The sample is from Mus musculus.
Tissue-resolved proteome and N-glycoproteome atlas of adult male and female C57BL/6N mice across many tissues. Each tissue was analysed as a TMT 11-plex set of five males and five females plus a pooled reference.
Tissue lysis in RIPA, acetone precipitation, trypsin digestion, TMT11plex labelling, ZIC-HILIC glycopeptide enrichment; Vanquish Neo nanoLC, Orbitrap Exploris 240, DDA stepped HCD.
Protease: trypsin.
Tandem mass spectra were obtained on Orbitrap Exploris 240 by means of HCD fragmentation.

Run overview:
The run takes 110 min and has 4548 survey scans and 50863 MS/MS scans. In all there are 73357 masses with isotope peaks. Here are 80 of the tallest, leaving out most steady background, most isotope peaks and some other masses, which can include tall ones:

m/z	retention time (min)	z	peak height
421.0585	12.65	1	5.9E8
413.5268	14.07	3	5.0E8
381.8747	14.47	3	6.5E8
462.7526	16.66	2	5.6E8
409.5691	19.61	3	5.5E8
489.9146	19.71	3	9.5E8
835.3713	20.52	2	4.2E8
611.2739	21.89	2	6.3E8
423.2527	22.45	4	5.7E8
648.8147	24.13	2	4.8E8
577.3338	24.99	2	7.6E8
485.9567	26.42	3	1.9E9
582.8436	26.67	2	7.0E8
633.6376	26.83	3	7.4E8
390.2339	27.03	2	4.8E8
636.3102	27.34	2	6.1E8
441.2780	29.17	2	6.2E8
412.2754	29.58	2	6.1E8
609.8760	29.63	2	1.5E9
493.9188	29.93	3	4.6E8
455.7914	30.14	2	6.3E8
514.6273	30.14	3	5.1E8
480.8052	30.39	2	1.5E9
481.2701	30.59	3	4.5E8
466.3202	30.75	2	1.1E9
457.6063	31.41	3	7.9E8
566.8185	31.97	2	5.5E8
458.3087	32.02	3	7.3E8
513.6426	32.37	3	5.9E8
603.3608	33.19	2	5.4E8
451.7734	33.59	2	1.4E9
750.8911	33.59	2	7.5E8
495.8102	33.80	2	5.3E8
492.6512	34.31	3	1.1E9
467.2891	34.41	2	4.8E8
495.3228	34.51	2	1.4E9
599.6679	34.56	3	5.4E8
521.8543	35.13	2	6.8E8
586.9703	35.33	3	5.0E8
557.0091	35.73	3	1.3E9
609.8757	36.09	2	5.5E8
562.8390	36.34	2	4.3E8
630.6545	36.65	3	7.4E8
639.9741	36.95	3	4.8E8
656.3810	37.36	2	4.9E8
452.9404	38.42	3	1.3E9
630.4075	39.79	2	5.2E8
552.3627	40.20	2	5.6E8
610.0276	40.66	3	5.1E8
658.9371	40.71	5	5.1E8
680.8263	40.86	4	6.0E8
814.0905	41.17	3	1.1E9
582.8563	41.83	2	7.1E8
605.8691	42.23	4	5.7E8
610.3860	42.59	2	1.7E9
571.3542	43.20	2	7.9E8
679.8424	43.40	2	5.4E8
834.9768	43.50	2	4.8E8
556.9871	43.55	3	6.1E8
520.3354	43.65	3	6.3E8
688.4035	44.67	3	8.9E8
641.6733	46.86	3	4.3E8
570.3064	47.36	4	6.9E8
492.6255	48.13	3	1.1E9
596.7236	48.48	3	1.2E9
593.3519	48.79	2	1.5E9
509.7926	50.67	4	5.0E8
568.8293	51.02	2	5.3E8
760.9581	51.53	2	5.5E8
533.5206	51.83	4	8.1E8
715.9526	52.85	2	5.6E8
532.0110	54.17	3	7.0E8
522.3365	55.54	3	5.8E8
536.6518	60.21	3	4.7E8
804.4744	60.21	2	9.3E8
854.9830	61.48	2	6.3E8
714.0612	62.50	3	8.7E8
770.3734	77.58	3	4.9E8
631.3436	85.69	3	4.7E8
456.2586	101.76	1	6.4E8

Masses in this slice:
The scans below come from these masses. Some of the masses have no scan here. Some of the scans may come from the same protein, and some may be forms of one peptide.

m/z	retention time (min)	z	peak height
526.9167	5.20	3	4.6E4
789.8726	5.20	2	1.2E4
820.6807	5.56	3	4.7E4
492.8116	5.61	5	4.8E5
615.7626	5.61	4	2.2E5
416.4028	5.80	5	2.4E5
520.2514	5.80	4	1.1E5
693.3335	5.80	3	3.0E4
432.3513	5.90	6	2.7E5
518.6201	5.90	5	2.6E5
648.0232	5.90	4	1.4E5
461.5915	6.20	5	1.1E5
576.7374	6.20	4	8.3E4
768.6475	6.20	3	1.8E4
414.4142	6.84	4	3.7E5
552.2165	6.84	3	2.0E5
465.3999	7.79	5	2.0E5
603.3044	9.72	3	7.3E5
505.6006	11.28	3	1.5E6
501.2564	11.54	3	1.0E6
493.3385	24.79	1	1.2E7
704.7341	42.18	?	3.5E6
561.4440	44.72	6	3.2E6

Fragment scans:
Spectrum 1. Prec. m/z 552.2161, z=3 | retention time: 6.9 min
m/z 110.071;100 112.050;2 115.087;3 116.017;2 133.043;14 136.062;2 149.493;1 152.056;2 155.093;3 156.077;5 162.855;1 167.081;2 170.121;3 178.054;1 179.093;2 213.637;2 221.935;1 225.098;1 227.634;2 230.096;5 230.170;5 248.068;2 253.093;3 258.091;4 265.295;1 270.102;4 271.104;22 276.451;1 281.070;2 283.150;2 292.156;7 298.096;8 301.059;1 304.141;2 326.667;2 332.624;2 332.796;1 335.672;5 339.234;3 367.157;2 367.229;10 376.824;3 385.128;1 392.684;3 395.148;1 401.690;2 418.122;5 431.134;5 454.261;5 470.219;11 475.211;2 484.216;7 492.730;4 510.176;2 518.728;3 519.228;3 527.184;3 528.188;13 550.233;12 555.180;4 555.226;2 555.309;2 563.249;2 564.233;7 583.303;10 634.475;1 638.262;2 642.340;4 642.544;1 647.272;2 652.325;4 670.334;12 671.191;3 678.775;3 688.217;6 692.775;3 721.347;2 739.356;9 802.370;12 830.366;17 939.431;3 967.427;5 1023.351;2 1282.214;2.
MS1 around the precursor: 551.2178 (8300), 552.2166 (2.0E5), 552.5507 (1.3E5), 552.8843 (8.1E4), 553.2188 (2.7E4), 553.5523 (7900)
Ion assignments:
ion	m/z
y2	271.104
y3	431.134
y4	528.188
y5	688.217
b1	367.229
b2	454.261
b2++	227.634
b3	583.303
b3++	292.156
b4	670.334
b4++	335.672
b5	830.366
b6	967.427
b6++	484.216
b7++	564.233
b9++	692.775
y2-H2O	253.093
y4-H2O	510.176
b3-H2O++	283.150
b4-H2O	652.325
b4-H2O++	326.667
b6-H2O++	475.211
b7-H2O++	555.226
a1	339.234
a3	555.309
a4	642.340
a5	802.370
a6	939.431
int C[+57.0215]P-CO	230.096
int SC[+57.0215]	248.068
int C[+57.0215]P	258.091
int C[+57.0215]H-CO	270.102
int C[+57.0215]H	298.096
int SC[+57.0215]H	385.128
int HC[+57.0215]P	395.148
int C[+57.0215]PC[+57.0215]	418.122
int C[+57.0215]HC[+57.0215]P	555.180
Imm-H	110.071
Imm-C(cam)	133.043
intact tag	230.170
Best match: [+229.1629]-HSESC[+57.0215]HC[+57.0215]PC[+57.0215]HD [confident, 99%]
Source protein: Filaggrin family member 2 (Flg2, A0AAA9WWH7)

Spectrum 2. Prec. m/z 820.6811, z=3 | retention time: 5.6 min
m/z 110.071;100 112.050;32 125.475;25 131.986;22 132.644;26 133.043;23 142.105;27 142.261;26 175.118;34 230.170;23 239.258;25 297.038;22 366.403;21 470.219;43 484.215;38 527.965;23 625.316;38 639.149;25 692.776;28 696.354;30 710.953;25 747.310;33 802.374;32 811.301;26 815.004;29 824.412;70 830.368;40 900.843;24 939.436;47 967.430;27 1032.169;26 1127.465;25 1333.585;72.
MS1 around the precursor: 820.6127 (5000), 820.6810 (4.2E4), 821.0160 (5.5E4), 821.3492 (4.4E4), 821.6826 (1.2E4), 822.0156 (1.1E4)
Against scan 1, the neutral mass is about 805.40 Da heavier. Recurring here: scan 1's b5, b6, b6++ and b9++. Moved by the same mass: that scan's y4 to 1333.585 (y11 here).
Ion assignments:
ion	m/z
y1	175.118
y5	625.316
y6	696.354
y7	824.412
y8	939.436
y8++	470.219
y11	1333.585
y12++	747.310
b5	830.368
b6	967.430
b6++	484.215
b7	1127.465
b9++	692.776
a5	802.374
parent-NH3+++	815.004
Imm-H	110.071
Imm-C(cam)	133.043
intact tag	230.170
Best match: [+229.1629]-HSESC[+57.0215]HC[+57.0215]PC[+57.0215]HDQAGHQQR [confident, 99%]
Source protein: Filaggrin family member 2 (Flg2, A0AAA9WWH7)

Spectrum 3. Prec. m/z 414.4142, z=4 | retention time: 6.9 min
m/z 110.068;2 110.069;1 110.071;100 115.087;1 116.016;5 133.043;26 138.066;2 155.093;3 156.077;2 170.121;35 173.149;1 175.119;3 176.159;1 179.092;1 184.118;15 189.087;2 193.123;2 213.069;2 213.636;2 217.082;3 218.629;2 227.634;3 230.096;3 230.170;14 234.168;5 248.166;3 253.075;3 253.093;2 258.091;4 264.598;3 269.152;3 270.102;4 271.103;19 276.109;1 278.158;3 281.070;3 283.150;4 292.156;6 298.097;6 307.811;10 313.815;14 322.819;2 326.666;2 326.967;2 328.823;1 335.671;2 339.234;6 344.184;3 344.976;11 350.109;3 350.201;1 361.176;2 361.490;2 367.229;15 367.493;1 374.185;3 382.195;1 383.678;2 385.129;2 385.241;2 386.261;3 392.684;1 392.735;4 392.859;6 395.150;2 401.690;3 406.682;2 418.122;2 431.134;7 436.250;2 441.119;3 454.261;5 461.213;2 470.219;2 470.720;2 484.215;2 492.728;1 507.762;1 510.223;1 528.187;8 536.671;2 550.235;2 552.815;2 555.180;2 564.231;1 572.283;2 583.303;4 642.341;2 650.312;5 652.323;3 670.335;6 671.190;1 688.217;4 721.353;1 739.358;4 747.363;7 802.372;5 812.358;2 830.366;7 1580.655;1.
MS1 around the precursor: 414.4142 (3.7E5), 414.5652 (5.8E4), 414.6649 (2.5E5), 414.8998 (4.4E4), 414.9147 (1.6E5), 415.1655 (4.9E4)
The same neutral mass as scan 1, at another charge and at about the same time. Shared peaks include that scan's b4++, b5, b6++, b7++, y2, y3, y4 and y5.
Ion assignments:
ion	m/z
y2	271.103
y3	431.134
y4	528.187
y4++	264.598
y5	688.217
y8++	536.671
b1	367.229
b1++	184.118
b2	454.261
b2++	227.634
b3	583.303
b3++	292.156
b4	670.335
b4++	335.671
b5	830.366
b6++	484.215
b7++	564.231
y2-H2O	253.093
b2-H2O	436.250
b2-H2O++	218.629
b3-H2O++	283.150
b4-H2O	652.323
b4-H2O++	326.666
b5-H2O	812.358
b5-H2O++	406.682
a1	339.234
a4	642.341
a5	802.372
int SE-CO	189.087
int SE	217.082
int C[+57.0215]P-CO	230.096
int C[+57.0215]P	258.091
int C[+57.0215]H-CO	270.102
int C[+57.0215]H	298.097
int SC[+57.0215]H	385.129
int HC[+57.0215]P	395.150
int C[+57.0215]PC[+57.0215]	418.122
int C[+57.0215]HC[+57.0215]P	555.180
Imm-H	110.071
Imm-C(cam)	133.043
intact tag	230.170
Best match: [+229.1629]-HSESC[+57.0215]HC[+57.0215]PC[+57.0215]HD [confident, 99%]
Source protein: Filaggrin family member 2 (Flg2, A0AAA9WWH7)

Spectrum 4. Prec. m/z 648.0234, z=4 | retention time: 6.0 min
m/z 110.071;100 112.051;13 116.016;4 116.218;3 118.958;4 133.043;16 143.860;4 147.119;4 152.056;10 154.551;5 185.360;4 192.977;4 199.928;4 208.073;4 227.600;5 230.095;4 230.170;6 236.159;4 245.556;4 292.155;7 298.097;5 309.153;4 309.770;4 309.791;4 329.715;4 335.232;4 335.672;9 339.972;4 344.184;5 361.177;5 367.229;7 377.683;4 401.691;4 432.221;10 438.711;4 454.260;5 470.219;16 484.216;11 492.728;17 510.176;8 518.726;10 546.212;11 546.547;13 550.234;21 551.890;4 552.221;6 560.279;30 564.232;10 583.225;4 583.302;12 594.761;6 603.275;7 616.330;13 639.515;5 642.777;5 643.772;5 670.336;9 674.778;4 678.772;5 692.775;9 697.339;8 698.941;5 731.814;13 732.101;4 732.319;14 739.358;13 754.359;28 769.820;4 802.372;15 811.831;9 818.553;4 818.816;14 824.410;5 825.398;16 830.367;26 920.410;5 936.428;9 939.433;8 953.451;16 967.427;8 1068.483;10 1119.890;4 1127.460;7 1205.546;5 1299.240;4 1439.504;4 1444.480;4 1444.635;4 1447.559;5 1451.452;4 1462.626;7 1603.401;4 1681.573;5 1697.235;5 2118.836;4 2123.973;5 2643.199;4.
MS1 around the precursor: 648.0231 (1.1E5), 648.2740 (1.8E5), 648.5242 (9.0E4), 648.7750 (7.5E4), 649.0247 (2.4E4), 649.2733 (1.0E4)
Relative to scan 2, the neutral mass is about 129.04 Da heavier. Shared peaks include scan 2's b5, b6, b6++, b7 and b9++. Shifted by that mass: scan 2's y5 to 754.359 (y6 here), y6 to 825.398 (y7 here), y7 to 953.451 (y8 here), y8 to 1068.483 (y9 here), y11 to 1462.626 (y12 here).
Ion assignments:
ion	m/z
y3	432.221
y4	560.279
y5	697.339
y6	754.359
y6++	377.683
y7	825.398
y8	953.451
y9	1068.483
y10	1205.546
y10++	603.275
y12	1462.626
y12++	731.814
y13++	811.831
b1	367.229
b2	454.260
b3	583.302
b3++	292.155
b4	670.336
b4++	335.672
b5	830.367
b6	967.427
b6++	484.216
b7	1127.460
b7++	564.232
b9++	692.775
b11++	818.816
b11+++	546.212
y8-NH3	936.428
y10-NH3++	594.761
y11-NH3++	674.778
a5	802.372
a6	939.433
parent-NH3++++	643.772
int C[+57.0215]H	298.097
int PC[+57.0215]HD	510.176
Imm-H	110.071
Imm-C(cam)	133.043
intact tag	230.170
b11+++ M+1	546.547
y12++ M+1	732.319
Best match: [+229.1629]-HSESC[+57.0215]HC[+57.0215]PC[+57.0215]HDQAGHQQRE [confident, 99%]
Source protein: Filaggrin family member 2 (Flg2, A0AAA9WWH7)

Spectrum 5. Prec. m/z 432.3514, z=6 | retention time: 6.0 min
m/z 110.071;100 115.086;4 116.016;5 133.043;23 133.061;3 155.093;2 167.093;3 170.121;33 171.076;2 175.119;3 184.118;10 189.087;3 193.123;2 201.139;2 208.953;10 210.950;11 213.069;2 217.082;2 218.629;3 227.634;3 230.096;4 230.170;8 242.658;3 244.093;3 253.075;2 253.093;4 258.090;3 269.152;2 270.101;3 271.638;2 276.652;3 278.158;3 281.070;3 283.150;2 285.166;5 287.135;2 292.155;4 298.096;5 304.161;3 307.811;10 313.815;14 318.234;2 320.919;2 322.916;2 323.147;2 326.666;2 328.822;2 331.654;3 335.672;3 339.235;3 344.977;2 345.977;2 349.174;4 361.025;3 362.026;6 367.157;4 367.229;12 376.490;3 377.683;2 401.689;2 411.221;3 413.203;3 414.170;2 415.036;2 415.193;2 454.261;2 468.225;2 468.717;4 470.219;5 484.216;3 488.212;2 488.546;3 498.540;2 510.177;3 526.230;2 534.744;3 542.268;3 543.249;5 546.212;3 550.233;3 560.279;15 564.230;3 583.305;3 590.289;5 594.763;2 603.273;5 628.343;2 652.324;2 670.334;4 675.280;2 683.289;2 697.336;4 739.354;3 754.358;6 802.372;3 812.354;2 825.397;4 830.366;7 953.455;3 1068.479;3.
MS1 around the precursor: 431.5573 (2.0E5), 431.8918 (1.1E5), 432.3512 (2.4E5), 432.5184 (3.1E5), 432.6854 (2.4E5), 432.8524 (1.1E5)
The same neutral mass as scan 4, in a different charge state and at about the same time. Recurring here: scan 4's y4, y5, y6, y6++, y7, y8, y9 and y10++.
Ion assignments:
ion	m/z
y2	304.161
y4	560.279
y5	697.336
y5++	349.174
y6	754.358
y6++	377.683
y7	825.397
y7++	413.203
y8	953.455
y9	1068.479
y9++	534.744
y10++	603.273
y11++	683.289
y12+++	488.212
b1	367.229
b1++	184.118
b2	454.261
b2++	227.634
b3	583.305
b3++	292.155
b4	670.334
b4++	335.672
b5	830.366
b6++	484.216
b6+++	323.147
b7++	564.230
b7+++	376.490
b11+++	546.212
y2-NH3	287.135
y3-NH3	415.193
y4-H2O	542.268
y4-NH3	543.249
y4-H2O++	271.638
y8-H2O++	468.225
y8-NH3++	468.717
y9-NH3++	526.230
y10-NH3++	594.763
b2-H2O++	218.629
b3-H2O++	283.150
b4-H2O	652.324
b4-H2O++	326.666
b5-H2O	812.354
a1	339.235
a5	802.372
int SE-CO	189.087
int SE	217.082
int C[+57.0215]P-CO	230.096
int DQ	244.093
int HD	253.093
int C[+57.0215]P	258.090
int C[+57.0215]H-CO	270.101
int QR	285.166
int C[+57.0215]H	298.096
int PC[+57.0215]HD	510.177
Imm-H	110.071
Imm-C(cam)	133.043
intact tag	230.170
y12+++ M+1	488.546
Best match: [+229.1629]-HSESC[+57.0215]HC[+57.0215]PC[+57.0215]HDQAGHQQRE [confident, 99%]
Source protein: Filaggrin family member 2 (Flg2, A0AAA9WWH7)

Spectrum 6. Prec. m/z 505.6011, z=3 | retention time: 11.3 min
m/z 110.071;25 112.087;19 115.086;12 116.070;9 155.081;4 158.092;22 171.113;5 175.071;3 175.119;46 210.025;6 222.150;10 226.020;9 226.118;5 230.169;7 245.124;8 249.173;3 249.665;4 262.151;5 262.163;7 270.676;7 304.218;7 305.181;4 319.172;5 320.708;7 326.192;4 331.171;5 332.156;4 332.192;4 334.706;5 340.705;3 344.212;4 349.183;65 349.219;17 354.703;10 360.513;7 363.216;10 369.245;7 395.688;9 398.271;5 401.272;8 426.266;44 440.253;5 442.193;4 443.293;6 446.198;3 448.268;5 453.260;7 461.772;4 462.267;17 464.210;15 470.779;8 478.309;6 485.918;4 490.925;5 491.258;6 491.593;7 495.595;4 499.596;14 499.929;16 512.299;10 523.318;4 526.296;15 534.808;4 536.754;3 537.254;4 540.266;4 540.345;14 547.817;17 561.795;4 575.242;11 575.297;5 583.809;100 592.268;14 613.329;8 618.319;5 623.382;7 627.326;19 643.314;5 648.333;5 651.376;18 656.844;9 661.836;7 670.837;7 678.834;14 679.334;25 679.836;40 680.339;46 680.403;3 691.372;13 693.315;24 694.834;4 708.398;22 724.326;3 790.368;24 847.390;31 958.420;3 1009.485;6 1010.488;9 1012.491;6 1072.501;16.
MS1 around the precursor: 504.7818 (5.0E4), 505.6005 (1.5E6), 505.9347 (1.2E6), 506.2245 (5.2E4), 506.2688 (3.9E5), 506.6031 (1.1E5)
Ion assignments:
ion	m/z
y1	175.119
y2	262.151
y3	349.183
y4	464.210
y5	592.268
y6	693.315
y7	790.368
y7++	395.688
y8	847.390
y10	1072.501
y10++	536.754
b2	443.293
b2++	222.150
b3	540.345
b3++	270.676
b4++	334.706
b5++	363.216
b7++	462.267
b8++	526.296
b9++	583.809
b10++	627.326
b11++	670.837
y1-NH3	158.092
y2-NH3	245.124
y3-H2O	331.171
y3-NH3	332.156
y4-H2O	446.198
y5-NH3	575.242
y9-NH3	958.420
b2-NH3	426.266
b3-NH3	523.318
b3-NH3++	262.163
b4-NH3	651.376
b4-NH3++	326.192
b5-NH3	708.398
b5-NH3++	354.703
b7-H2O++	453.260
b9-NH3++	575.297
b10-H2O++	618.319
b11-H2O++	661.836
parent-H2O+++	499.596
parent-NH3+++	499.929
int GP	155.081
int SS	175.071
int PQ	226.118
int PTQD	442.193
Imm-R-NH3	112.087
intact tag	230.169
y10++ M+1	537.254
Best match: [+229.1629]-GRPQGPTQDSSR [confident, 99%]
Source protein: Filaggrin family member 2 (Flg2, A0AAA9WWH7)

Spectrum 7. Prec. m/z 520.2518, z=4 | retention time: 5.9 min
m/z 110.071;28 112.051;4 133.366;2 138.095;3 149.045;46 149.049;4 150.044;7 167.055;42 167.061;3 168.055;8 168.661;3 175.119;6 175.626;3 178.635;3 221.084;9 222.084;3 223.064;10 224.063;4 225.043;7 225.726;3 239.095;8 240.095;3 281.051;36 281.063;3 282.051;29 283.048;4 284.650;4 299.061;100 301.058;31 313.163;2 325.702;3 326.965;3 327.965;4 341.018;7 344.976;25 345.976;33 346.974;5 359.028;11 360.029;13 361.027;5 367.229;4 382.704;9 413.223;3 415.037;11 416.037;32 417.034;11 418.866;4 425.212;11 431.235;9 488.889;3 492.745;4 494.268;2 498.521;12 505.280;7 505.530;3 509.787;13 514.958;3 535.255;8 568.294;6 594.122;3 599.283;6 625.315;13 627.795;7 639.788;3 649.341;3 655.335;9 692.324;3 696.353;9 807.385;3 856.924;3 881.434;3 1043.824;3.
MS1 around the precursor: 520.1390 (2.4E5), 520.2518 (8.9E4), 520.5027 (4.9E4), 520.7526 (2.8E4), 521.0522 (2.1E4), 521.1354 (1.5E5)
Ion assignments:
ion	m/z
y1	175.119
y3	431.235
y4	568.294
y4++	284.650
y5	625.315
y5++	313.163
y6	696.353
y8	881.434
b1	367.229
b5	655.335
b7++	425.212
b9++	535.255
b10++	599.283
b11++	627.795
b11+++	418.866
y3-H2O	413.223
y7-NH3	807.385
Imm-H	110.071
Best match: [+229.1629]-HSGSGHGYGQGQAGHQQR [confident, 99%]
Source protein: Filaggrin family member 2 (Flg2, A0AAA9WWH7)

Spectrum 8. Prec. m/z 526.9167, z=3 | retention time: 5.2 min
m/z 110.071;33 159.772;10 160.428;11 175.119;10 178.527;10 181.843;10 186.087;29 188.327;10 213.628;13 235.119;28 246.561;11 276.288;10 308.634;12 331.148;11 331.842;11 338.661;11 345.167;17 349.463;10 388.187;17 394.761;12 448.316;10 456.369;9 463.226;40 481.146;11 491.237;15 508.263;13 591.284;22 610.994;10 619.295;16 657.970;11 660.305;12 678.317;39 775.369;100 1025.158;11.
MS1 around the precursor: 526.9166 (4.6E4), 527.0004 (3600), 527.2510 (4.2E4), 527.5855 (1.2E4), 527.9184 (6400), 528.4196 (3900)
Ion assignments:
ion	m/z
y1	175.119
y5	463.226
y6	591.284
y7	678.317
y8	775.369
y8++	388.187
b2	235.119
b5	491.237
b6	619.295
b7++	338.661
y7-H2O	660.305
y7-NH3++	331.148
b3-H2O	345.167
int GQ	186.087
Imm-H	110.071
Best match: HPQAGQGQPSQSGSGR [confident, 99%]
Source protein: Filaggrin family member 2 (Flg2, A0AAA9WWH7)

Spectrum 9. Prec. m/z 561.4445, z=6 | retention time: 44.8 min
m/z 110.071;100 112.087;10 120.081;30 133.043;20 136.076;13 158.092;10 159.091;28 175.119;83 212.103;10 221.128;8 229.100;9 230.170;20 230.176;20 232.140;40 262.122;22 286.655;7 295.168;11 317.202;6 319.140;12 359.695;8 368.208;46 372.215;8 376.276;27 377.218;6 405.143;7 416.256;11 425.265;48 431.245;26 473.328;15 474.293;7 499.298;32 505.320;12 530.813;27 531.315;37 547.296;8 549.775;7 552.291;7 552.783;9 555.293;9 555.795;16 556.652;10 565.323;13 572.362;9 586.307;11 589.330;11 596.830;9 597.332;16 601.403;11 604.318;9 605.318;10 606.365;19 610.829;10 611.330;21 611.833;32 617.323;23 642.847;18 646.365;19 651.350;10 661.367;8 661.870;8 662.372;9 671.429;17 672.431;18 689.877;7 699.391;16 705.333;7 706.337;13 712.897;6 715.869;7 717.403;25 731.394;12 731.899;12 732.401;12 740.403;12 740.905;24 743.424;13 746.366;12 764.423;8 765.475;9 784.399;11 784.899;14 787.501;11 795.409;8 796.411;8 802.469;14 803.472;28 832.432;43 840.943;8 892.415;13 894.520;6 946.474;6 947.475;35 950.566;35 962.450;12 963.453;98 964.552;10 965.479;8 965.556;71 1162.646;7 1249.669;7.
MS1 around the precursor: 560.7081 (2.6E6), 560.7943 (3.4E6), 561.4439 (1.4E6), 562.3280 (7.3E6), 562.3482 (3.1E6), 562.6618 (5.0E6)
Ion assignments:
ion	m/z
y1	376.276
y2	505.320
y3	606.365
y4	743.424
y4++	372.215
y9++	651.350
y10++	715.869
y11++	784.399
y12++	840.943
b1	317.202
b2	431.245
b3	617.323
b4	746.366
y12-NH3++	832.432
a3	589.330
Imm-H	110.071
Imm-F	120.081
Imm-C(cam)	133.043
Imm-W	159.091
intact tag	230.170
y11++ M+1	784.899
Best match: [+229.1629]-SNWEAGNTFTC[+57.0215]SVLHEGLHNHHTEK[+229.1629] [confident, 99%]
Source protein: Ig gamma-1 chain C region, membrane-bound form (Ighg1, P01869)
Likely interfering peptide: [+229.1629]-RHPDYSVSLLLR/3 at m/z 562.33, with y1 175.119, y5 601.403, y7 787.501, y8 950.566, y10 1162.646

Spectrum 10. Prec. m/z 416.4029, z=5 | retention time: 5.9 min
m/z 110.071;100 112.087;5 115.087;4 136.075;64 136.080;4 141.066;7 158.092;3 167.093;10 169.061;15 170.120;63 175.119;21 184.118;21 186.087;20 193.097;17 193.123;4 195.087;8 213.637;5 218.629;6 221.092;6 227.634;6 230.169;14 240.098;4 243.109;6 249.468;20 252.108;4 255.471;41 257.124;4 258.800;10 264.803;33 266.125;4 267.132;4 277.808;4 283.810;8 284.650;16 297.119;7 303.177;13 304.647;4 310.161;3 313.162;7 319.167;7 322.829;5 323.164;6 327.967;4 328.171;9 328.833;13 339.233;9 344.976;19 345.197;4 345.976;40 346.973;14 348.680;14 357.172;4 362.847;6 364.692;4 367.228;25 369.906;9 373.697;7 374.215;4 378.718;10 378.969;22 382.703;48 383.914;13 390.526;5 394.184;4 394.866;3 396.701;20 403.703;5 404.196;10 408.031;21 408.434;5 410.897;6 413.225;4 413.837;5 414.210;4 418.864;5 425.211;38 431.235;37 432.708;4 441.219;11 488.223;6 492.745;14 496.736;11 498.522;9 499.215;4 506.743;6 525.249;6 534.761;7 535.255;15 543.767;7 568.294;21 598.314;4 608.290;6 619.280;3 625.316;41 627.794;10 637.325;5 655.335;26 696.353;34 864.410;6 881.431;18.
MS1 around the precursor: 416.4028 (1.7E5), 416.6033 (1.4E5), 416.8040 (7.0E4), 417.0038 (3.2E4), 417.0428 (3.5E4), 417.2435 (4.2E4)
The same neutral mass as scan 7, in a different charge state and at about the same time. Recurring here: scan 7's y1, y3, y4, y4++, y5, y5++, y6 and y8.
Ion assignments:
ion	m/z
y1	175.119
y2	303.177
y3	431.235
y4	568.294
y4++	284.650
y5	625.316
y5++	313.162
y6	696.353
y6++	348.680
y8	881.431
y8++	441.219
b1	367.228
b1++	184.118
b2++	227.634
b4	598.314
b5	655.335
b5++	328.171
b6++	396.701
b6+++	264.803
b7++	425.211
b7+++	283.810
b8++	506.743
b9++	535.255
b9+++	357.172
b11++	627.794
b11+++	418.864
y1-NH3	158.092
y3-H2O	413.225
y3-NH3	414.210
y5-NH3	608.290
y5-NH3++	304.647
y7-NH3++	404.196
y8-NH3	864.410
y8-NH3++	432.708
y9-NH3++	496.736
y10-NH3++	525.249
b2-H2O++	218.629
b5-H2O	637.325
b5-H2O++	319.167
b11-NH3++	619.280
a1	339.233
int GH-CO	167.093
int GQ	186.087
int GY-CO	193.097
int GH	195.087
int GY	221.092
int GQG	243.109
int GHG	252.108
int QQ	257.124
int HQ	266.125
int HQQ	394.184
Imm-H	110.071
Imm-R-NH3	112.087
Imm-Y	136.075
intact tag	230.169
Best match: [+229.1629]-HSGSGHGYGQGQAGHQQR [confident, 99%]
Source protein: Filaggrin family member 2 (Flg2, A0AAA9WWH7)

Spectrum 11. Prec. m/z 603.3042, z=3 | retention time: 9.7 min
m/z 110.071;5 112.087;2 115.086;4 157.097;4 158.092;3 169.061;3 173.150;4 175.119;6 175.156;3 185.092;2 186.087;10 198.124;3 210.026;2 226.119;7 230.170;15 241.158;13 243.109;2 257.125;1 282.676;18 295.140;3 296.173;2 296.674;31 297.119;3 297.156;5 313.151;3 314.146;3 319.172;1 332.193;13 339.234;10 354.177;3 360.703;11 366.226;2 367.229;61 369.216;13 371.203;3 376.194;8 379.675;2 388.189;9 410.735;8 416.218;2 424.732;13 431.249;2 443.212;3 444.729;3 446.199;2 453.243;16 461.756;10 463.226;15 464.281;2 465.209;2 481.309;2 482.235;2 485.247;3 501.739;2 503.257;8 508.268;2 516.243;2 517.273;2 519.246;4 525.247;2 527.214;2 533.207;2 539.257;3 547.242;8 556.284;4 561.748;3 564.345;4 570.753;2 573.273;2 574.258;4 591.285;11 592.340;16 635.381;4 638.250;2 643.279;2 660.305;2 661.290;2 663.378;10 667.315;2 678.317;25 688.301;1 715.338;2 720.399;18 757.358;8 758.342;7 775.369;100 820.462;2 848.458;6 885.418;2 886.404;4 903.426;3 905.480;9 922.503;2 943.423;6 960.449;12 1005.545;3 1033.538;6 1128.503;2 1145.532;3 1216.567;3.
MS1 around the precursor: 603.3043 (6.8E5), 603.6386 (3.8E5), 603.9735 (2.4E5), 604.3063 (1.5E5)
Compared with scan 8, this peptide measures about 229.16 Da heavier. Shared peaks include that scan's y1, y5, y6, y7, y8 and y8++. Moved by the same mass, divided by the ion's charge: scan 8's b2 to 464.281, b5 to 720.399, b6 to 848.458, b7++ to 453.243.
Ion assignments:
ion	m/z
y1	175.119
y3	319.172
y4	376.194
y5	463.226
y6	591.285
y7	678.317
y8	775.369
y8++	388.189
y9	903.426
y10	960.449
y12	1145.532
y12++	573.273
y13	1216.567
b1	367.229
b2	464.281
b3	592.340
b3++	296.674
b4	663.378
b4++	332.193
b5	720.399
b5++	360.703
b6	848.458
b6++	424.732
b7	905.480
b7++	453.243
b8	1033.538
b8++	517.273
y1-NH3	158.092
y5-NH3	446.199
y6-NH3	574.258
y7-H2O	660.305
y7-NH3	661.290
y8-H2O	757.358
y8-NH3	758.342
y8-NH3++	379.675
y9-H2O	885.418
y9-NH3	886.404
y9-H2O++	443.212
y10-NH3	943.423
y12-NH3	1128.503
b6-NH3++	416.218
b7-NH3++	444.729
b8-H2O++	508.268
a1	339.234
a3	564.345
a4	635.381
a6	820.462
a8	1005.545
int PS-CO	157.097
int PS	185.092
int GQ	186.087
int PQ-CO	198.124
int PQ	226.119
int GQG	243.109
int QAG	257.125
int QPS-H2O	295.140
int PQA	297.156
int QPS	313.151
int QGQ	314.146
int PQAG	354.177
int PQAGQ	482.235
int PQAGQG	539.257
Imm-H	110.071
Imm-R-NH3	112.087
intact tag	230.170
Best match: [+229.1629]-HPQAGQGQPSQSGSGR [confident, 99%]
Source protein: Filaggrin family member 2 (Flg2, A0AAA9WWH7)

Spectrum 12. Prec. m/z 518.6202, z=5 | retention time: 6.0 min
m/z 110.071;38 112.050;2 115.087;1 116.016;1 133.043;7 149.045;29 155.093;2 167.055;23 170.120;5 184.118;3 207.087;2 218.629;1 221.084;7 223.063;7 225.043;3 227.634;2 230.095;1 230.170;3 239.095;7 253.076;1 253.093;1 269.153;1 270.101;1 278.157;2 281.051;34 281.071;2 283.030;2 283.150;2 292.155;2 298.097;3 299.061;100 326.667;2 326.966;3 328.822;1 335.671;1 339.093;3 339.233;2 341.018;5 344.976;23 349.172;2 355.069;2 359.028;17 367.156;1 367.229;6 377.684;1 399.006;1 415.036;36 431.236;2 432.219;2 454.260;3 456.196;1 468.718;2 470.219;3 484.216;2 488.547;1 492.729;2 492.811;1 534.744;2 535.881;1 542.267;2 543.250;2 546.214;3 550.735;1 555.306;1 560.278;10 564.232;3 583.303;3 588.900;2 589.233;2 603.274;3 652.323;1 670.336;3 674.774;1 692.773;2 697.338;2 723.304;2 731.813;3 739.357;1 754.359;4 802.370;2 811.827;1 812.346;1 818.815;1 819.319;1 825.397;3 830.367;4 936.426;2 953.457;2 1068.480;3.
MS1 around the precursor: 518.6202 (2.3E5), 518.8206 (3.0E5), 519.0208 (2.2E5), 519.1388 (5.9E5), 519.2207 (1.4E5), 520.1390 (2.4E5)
The same neutral mass as scan 4, at another charge and at about the same time. Recurring here: scan 4's y6, y6++, y7, y8, y9, y10++, y12++ and y13++.
Ion assignments:
ion	m/z
y3	432.219
y4	560.278
y5	697.338
y5++	349.172
y6	754.359
y6++	377.684
y7	825.397
y8	953.457
y9	1068.480
y9++	534.744
y10++	603.274
y12++	731.813
y13++	811.827
b1	367.229
b1++	184.118
b2	454.260
b2++	227.634
b3	583.303
b3++	292.155
b4	670.336
b4++	335.671
b5	830.367
b6++	484.216
b7++	564.232
b9++	692.773
b11++	818.815
b11+++	546.214
b12+++	588.900
y4-H2O	542.267
y4-NH3	543.250
y8-NH3	936.426
y8-NH3++	468.718
y11-NH3++	674.774
y12-NH3++	723.304
b2-H2O++	218.629
b3-H2O++	283.150
b4-H2O	652.323
b4-H2O++	326.667
a1	339.233
a3	555.306
a5	802.370
Imm-H	110.071
Imm-C(cam)	133.043
intact tag	230.170
b12+++ M+1	589.233
b11++ M+1	819.319
Best match: [+229.1629]-HSESC[+57.0215]HC[+57.0215]PC[+57.0215]HDQAGHQQRE [confident, 99%]
Source protein: Filaggrin family member 2 (Flg2, A0AAA9WWH7)

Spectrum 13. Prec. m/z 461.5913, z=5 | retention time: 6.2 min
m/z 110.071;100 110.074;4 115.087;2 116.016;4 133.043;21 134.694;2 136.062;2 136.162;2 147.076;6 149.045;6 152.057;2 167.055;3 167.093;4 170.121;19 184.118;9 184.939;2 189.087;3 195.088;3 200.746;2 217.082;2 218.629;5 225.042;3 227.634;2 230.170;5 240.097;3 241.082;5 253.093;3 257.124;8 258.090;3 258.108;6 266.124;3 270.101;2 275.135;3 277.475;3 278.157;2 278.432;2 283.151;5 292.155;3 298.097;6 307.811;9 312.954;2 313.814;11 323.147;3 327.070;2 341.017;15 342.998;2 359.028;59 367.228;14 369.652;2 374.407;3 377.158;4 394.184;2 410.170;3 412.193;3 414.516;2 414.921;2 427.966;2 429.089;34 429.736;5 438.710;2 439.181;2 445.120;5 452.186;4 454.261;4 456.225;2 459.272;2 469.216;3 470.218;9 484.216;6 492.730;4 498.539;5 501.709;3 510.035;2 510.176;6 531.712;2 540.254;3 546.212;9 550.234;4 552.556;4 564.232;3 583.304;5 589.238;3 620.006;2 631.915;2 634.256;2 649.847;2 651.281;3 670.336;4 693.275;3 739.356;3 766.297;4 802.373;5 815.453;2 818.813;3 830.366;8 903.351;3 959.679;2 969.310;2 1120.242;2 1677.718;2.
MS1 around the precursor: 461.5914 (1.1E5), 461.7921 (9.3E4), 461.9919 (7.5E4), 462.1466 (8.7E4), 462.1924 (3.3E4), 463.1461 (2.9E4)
Compared with scan 2, the neutral mass is about 156.10 Da lighter. Recurring here: that scan's b5 and b6++. Moved by the same mass: scan 2's y5 to 469.216 (y4 here), y6 to 540.254 (y5 here).
Ion assignments:
ion	m/z
y1	147.076
y2	275.135
y3	412.193
y4	469.216
y5	540.254
y10++	589.238
b1	367.228
b1++	184.118
b2	454.261
b2++	227.634
b3	583.304
b3++	292.155
b4	670.336
b5	830.366
b6++	484.216
b6+++	323.147
b7++	564.232
b11++	818.813
b11+++	546.212
y2-H2O	257.124
y2-NH3	258.108
y3-H2O	394.184
y4-NH3	452.186
y6-NH3	651.281
y9-H2O++	531.712
b2-H2O++	218.629
b3-H2O++	283.151
a5	802.373
int AGH	266.124
int PC[+57.0215]HD	510.176
Imm-H	110.071
Imm-C(cam)	133.043
intact tag	230.170
Best match: [+229.1629]-HSESC[+57.0215]HC[+57.0215]PC[+57.0215]HDQAGHQQ [confident, 99%]
Source protein: Filaggrin family member 2 (Flg2, A0AAA9WWH7)

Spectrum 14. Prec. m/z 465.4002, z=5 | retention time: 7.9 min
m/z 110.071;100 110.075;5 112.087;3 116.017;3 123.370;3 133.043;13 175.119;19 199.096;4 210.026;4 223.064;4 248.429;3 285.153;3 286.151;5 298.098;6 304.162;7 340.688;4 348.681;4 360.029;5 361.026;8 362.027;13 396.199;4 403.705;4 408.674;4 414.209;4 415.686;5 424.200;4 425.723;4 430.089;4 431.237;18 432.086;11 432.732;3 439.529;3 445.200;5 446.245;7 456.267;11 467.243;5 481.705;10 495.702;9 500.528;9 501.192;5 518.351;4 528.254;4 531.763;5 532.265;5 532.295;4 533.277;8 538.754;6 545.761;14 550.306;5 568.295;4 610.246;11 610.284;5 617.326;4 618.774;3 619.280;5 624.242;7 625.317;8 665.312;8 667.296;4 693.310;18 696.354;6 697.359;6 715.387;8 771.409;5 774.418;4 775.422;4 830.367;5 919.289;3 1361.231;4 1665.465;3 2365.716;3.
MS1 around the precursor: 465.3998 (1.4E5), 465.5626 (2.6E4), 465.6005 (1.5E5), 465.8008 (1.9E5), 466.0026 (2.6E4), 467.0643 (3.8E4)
Compared with scan 2, the neutral mass is about 137.06 Da lighter. Shared peaks include scan 2's y1, y5 and y6. Moved by the same mass, divided by the ion's charge: scan 2's b5 to 693.310 (b4 here), b6 to 830.367 (b5 here), b6++ to 415.686 (b5++ here), b9++ to 624.242 (b8++ here).
Ion assignments:
ion	m/z
y1	175.119
y3	431.237
y4	568.295
y5	625.317
y6	696.354
y6++	348.681
y9++	538.754
y10++	618.774
y11++	667.296
y11+++	445.200
b2	446.245
b3	533.277
b4	693.310
b5	830.367
b5++	415.686
b6++	495.702
b8++	624.242
b10+++	500.528
y2-NH3	286.151
y3-NH3	414.209
a4	665.312
int C[+57.0215]H	298.098
Imm-H	110.071
Imm-R-NH3	112.087
Imm-C(cam)	133.043
y10++ M+1	619.280
Best match: [+229.1629]-SESC[+57.0215]HC[+57.0215]PC[+57.0215]HDQAGHQQR [confident, 99%]
Source protein: Filaggrin family member 2 (Flg2, A0AAA9WWH7)

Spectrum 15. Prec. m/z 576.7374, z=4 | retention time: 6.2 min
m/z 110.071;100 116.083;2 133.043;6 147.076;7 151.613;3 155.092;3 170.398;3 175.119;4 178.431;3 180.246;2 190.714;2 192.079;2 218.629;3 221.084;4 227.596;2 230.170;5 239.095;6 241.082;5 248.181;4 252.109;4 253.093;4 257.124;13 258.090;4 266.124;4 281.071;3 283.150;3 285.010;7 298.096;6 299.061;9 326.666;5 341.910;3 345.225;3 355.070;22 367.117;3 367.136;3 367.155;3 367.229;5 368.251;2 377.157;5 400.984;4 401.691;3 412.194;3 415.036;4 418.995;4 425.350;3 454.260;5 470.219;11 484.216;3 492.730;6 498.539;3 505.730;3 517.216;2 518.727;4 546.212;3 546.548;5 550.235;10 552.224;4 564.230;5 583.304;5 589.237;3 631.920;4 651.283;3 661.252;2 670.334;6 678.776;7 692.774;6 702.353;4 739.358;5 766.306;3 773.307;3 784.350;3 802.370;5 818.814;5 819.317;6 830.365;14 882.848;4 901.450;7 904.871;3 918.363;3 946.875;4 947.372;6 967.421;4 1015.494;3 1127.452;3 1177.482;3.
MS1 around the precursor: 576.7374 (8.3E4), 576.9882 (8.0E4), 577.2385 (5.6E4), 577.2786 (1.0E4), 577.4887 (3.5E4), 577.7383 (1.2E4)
Same neutral mass as scan 13, at another charge and at about the same time. Recurring here: that scan's b4, b5, b6++, b7++, b11++, b11+++, y1 and y3.
Ion assignments:
ion	m/z
y1	147.076
y3	412.194
y10	1177.482
b1	367.229
b2	454.260
b3	583.304
b4	670.334
b5	830.365
b6	967.421
b6++	484.216
b7	1127.452
b7++	564.230
b9++	692.774
b11++	818.814
b11+++	546.212
b12++	882.848
b13++	918.363
b14++	946.875
y2-H2O	257.124
y6-NH3	651.283
y7-NH3	766.306
b2-H2O++	218.629
b3-H2O++	283.150
b4-H2O++	326.666
a5	802.370
int HD	253.093
int C[+57.0215]P	258.090
int HQ	266.124
int C[+57.0215]H	298.096
Imm-H	110.071
Imm-C(cam)	133.043
intact tag	230.170
b11++ M+1	819.317
b14++ M+1	947.372
Best match: [+229.1629]-HSESC[+57.0215]HC[+57.0215]PC[+57.0215]HDQAGHQQ [confident, 99%]
Source protein: Filaggrin family member 2 (Flg2, A0AAA9WWH7)

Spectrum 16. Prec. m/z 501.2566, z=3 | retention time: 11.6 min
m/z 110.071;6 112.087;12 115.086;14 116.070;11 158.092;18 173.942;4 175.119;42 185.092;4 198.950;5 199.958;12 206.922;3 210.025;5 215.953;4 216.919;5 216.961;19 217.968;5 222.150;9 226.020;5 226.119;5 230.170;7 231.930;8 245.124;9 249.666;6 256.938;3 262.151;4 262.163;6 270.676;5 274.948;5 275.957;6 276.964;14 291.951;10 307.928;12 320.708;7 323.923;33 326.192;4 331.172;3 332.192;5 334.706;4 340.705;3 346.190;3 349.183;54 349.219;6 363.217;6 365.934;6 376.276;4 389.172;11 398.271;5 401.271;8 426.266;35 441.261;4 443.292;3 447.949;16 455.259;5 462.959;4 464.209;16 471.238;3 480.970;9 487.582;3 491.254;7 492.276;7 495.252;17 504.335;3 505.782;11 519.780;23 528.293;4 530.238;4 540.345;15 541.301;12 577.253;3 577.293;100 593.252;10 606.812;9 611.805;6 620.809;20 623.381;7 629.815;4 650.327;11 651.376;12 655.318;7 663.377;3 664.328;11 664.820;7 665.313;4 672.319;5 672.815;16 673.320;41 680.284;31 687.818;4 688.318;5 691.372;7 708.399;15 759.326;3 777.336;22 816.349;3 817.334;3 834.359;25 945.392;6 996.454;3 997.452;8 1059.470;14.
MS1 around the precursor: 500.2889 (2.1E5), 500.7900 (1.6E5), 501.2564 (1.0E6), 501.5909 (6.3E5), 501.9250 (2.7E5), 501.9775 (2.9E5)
Ion assignments:
ion	m/z
y1	175.119
y2	262.151
y3	349.183
y4	464.209
y10	1059.470
y10++	530.238
b2	443.292
b2++	222.150
b3	540.345
b3++	270.676
b8++	519.780
b9++	577.293
b10++	620.809
b11++	664.328
y1-NH3	158.092
y2-NH3	245.124
y3-H2O	331.172
y7-NH3	759.326
y8-NH3	816.349
y9-NH3	945.392
b2-NH3	426.266
b3-NH3++	262.163
b4-H2O	651.376
b4-H2O++	326.192
b5-H2O	708.399
b10-H2O++	611.805
b11-H2O++	655.318
parent-H2O+++	495.252
int PS	185.092
Imm-R-NH3	112.087
intact tag	230.170
Best match: [+229.1629]-GRPEGPSQDSSR [confident, 99%]
Source protein: Filaggrin family member 2 (Flg2, A0AAA9WWH7)

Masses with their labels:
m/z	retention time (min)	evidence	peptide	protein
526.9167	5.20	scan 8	HPQAGQGQPSQSGSGR	Flg2
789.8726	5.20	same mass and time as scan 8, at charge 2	HPQAGQGQPSQSGSGR	Flg2
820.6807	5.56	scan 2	[+229.1629]-HSESC[+57.0215]HC[+57.0215]PC[+57.0215]HDQAGHQQR	Flg2
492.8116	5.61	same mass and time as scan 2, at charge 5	[+229.1629]-HSESC[+57.0215]HC[+57.0215]PC[+57.0215]HDQAGHQQR	Flg2
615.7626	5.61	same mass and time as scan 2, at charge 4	[+229.1629]-HSESC[+57.0215]HC[+57.0215]PC[+57.0215]HDQAGHQQR	Flg2
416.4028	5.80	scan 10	[+229.1629]-HSGSGHGYGQGQAGHQQR	Flg2
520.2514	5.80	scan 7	[+229.1629]-HSGSGHGYGQGQAGHQQR	Flg2
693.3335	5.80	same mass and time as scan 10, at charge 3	[+229.1629]-HSGSGHGYGQGQAGHQQR	Flg2
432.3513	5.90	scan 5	[+229.1629]-HSESC[+57.0215]HC[+57.0215]PC[+57.0215]HDQAGHQQRE	Flg2
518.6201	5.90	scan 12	[+229.1629]-HSESC[+57.0215]HC[+57.0215]PC[+57.0215]HDQAGHQQRE	Flg2
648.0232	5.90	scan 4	[+229.1629]-HSESC[+57.0215]HC[+57.0215]PC[+57.0215]HDQAGHQQRE	Flg2
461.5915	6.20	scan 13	[+229.1629]-HSESC[+57.0215]HC[+57.0215]PC[+57.0215]HDQAGHQQ	Flg2
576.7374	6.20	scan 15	[+229.1629]-HSESC[+57.0215]HC[+57.0215]PC[+57.0215]HDQAGHQQ	Flg2
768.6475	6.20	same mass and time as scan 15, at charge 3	[+229.1629]-HSESC[+57.0215]HC[+57.0215]PC[+57.0215]HDQAGHQQ	Flg2
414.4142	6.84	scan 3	[+229.1629]-HSESC[+57.0215]HC[+57.0215]PC[+57.0215]HD	Flg2
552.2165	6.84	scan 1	[+229.1629]-HSESC[+57.0215]HC[+57.0215]PC[+57.0215]HD	Flg2
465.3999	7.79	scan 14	[+229.1629]-SESC[+57.0215]HC[+57.0215]PC[+57.0215]HDQAGHQQR	Flg2
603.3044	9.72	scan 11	[+229.1629]-HPQAGQGQPSQSGSGR	Flg2
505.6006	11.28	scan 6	[+229.1629]-GRPQGPTQDSSR	Flg2
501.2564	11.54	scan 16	[+229.1629]-GRPEGPSQDSSR	Flg2
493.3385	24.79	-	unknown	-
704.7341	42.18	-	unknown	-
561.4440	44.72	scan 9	[+229.1629]-SNWEAGNTFTC[+57.0215]SVLHEGLHNHHTEK[+229.1629]	Ighg1

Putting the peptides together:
- Scans 1, 2, 3, 4, 5, 6, 7, 8, 10, 11, 12, 13, 14, 15 and 16: 9 peptides of Filaggrin family member 2 (Flg2, A0AAA9WWH7). These scans cover residues 4660-4687, 4738-4749, 4869-4886 and 5255-5273 of its 6708 residues.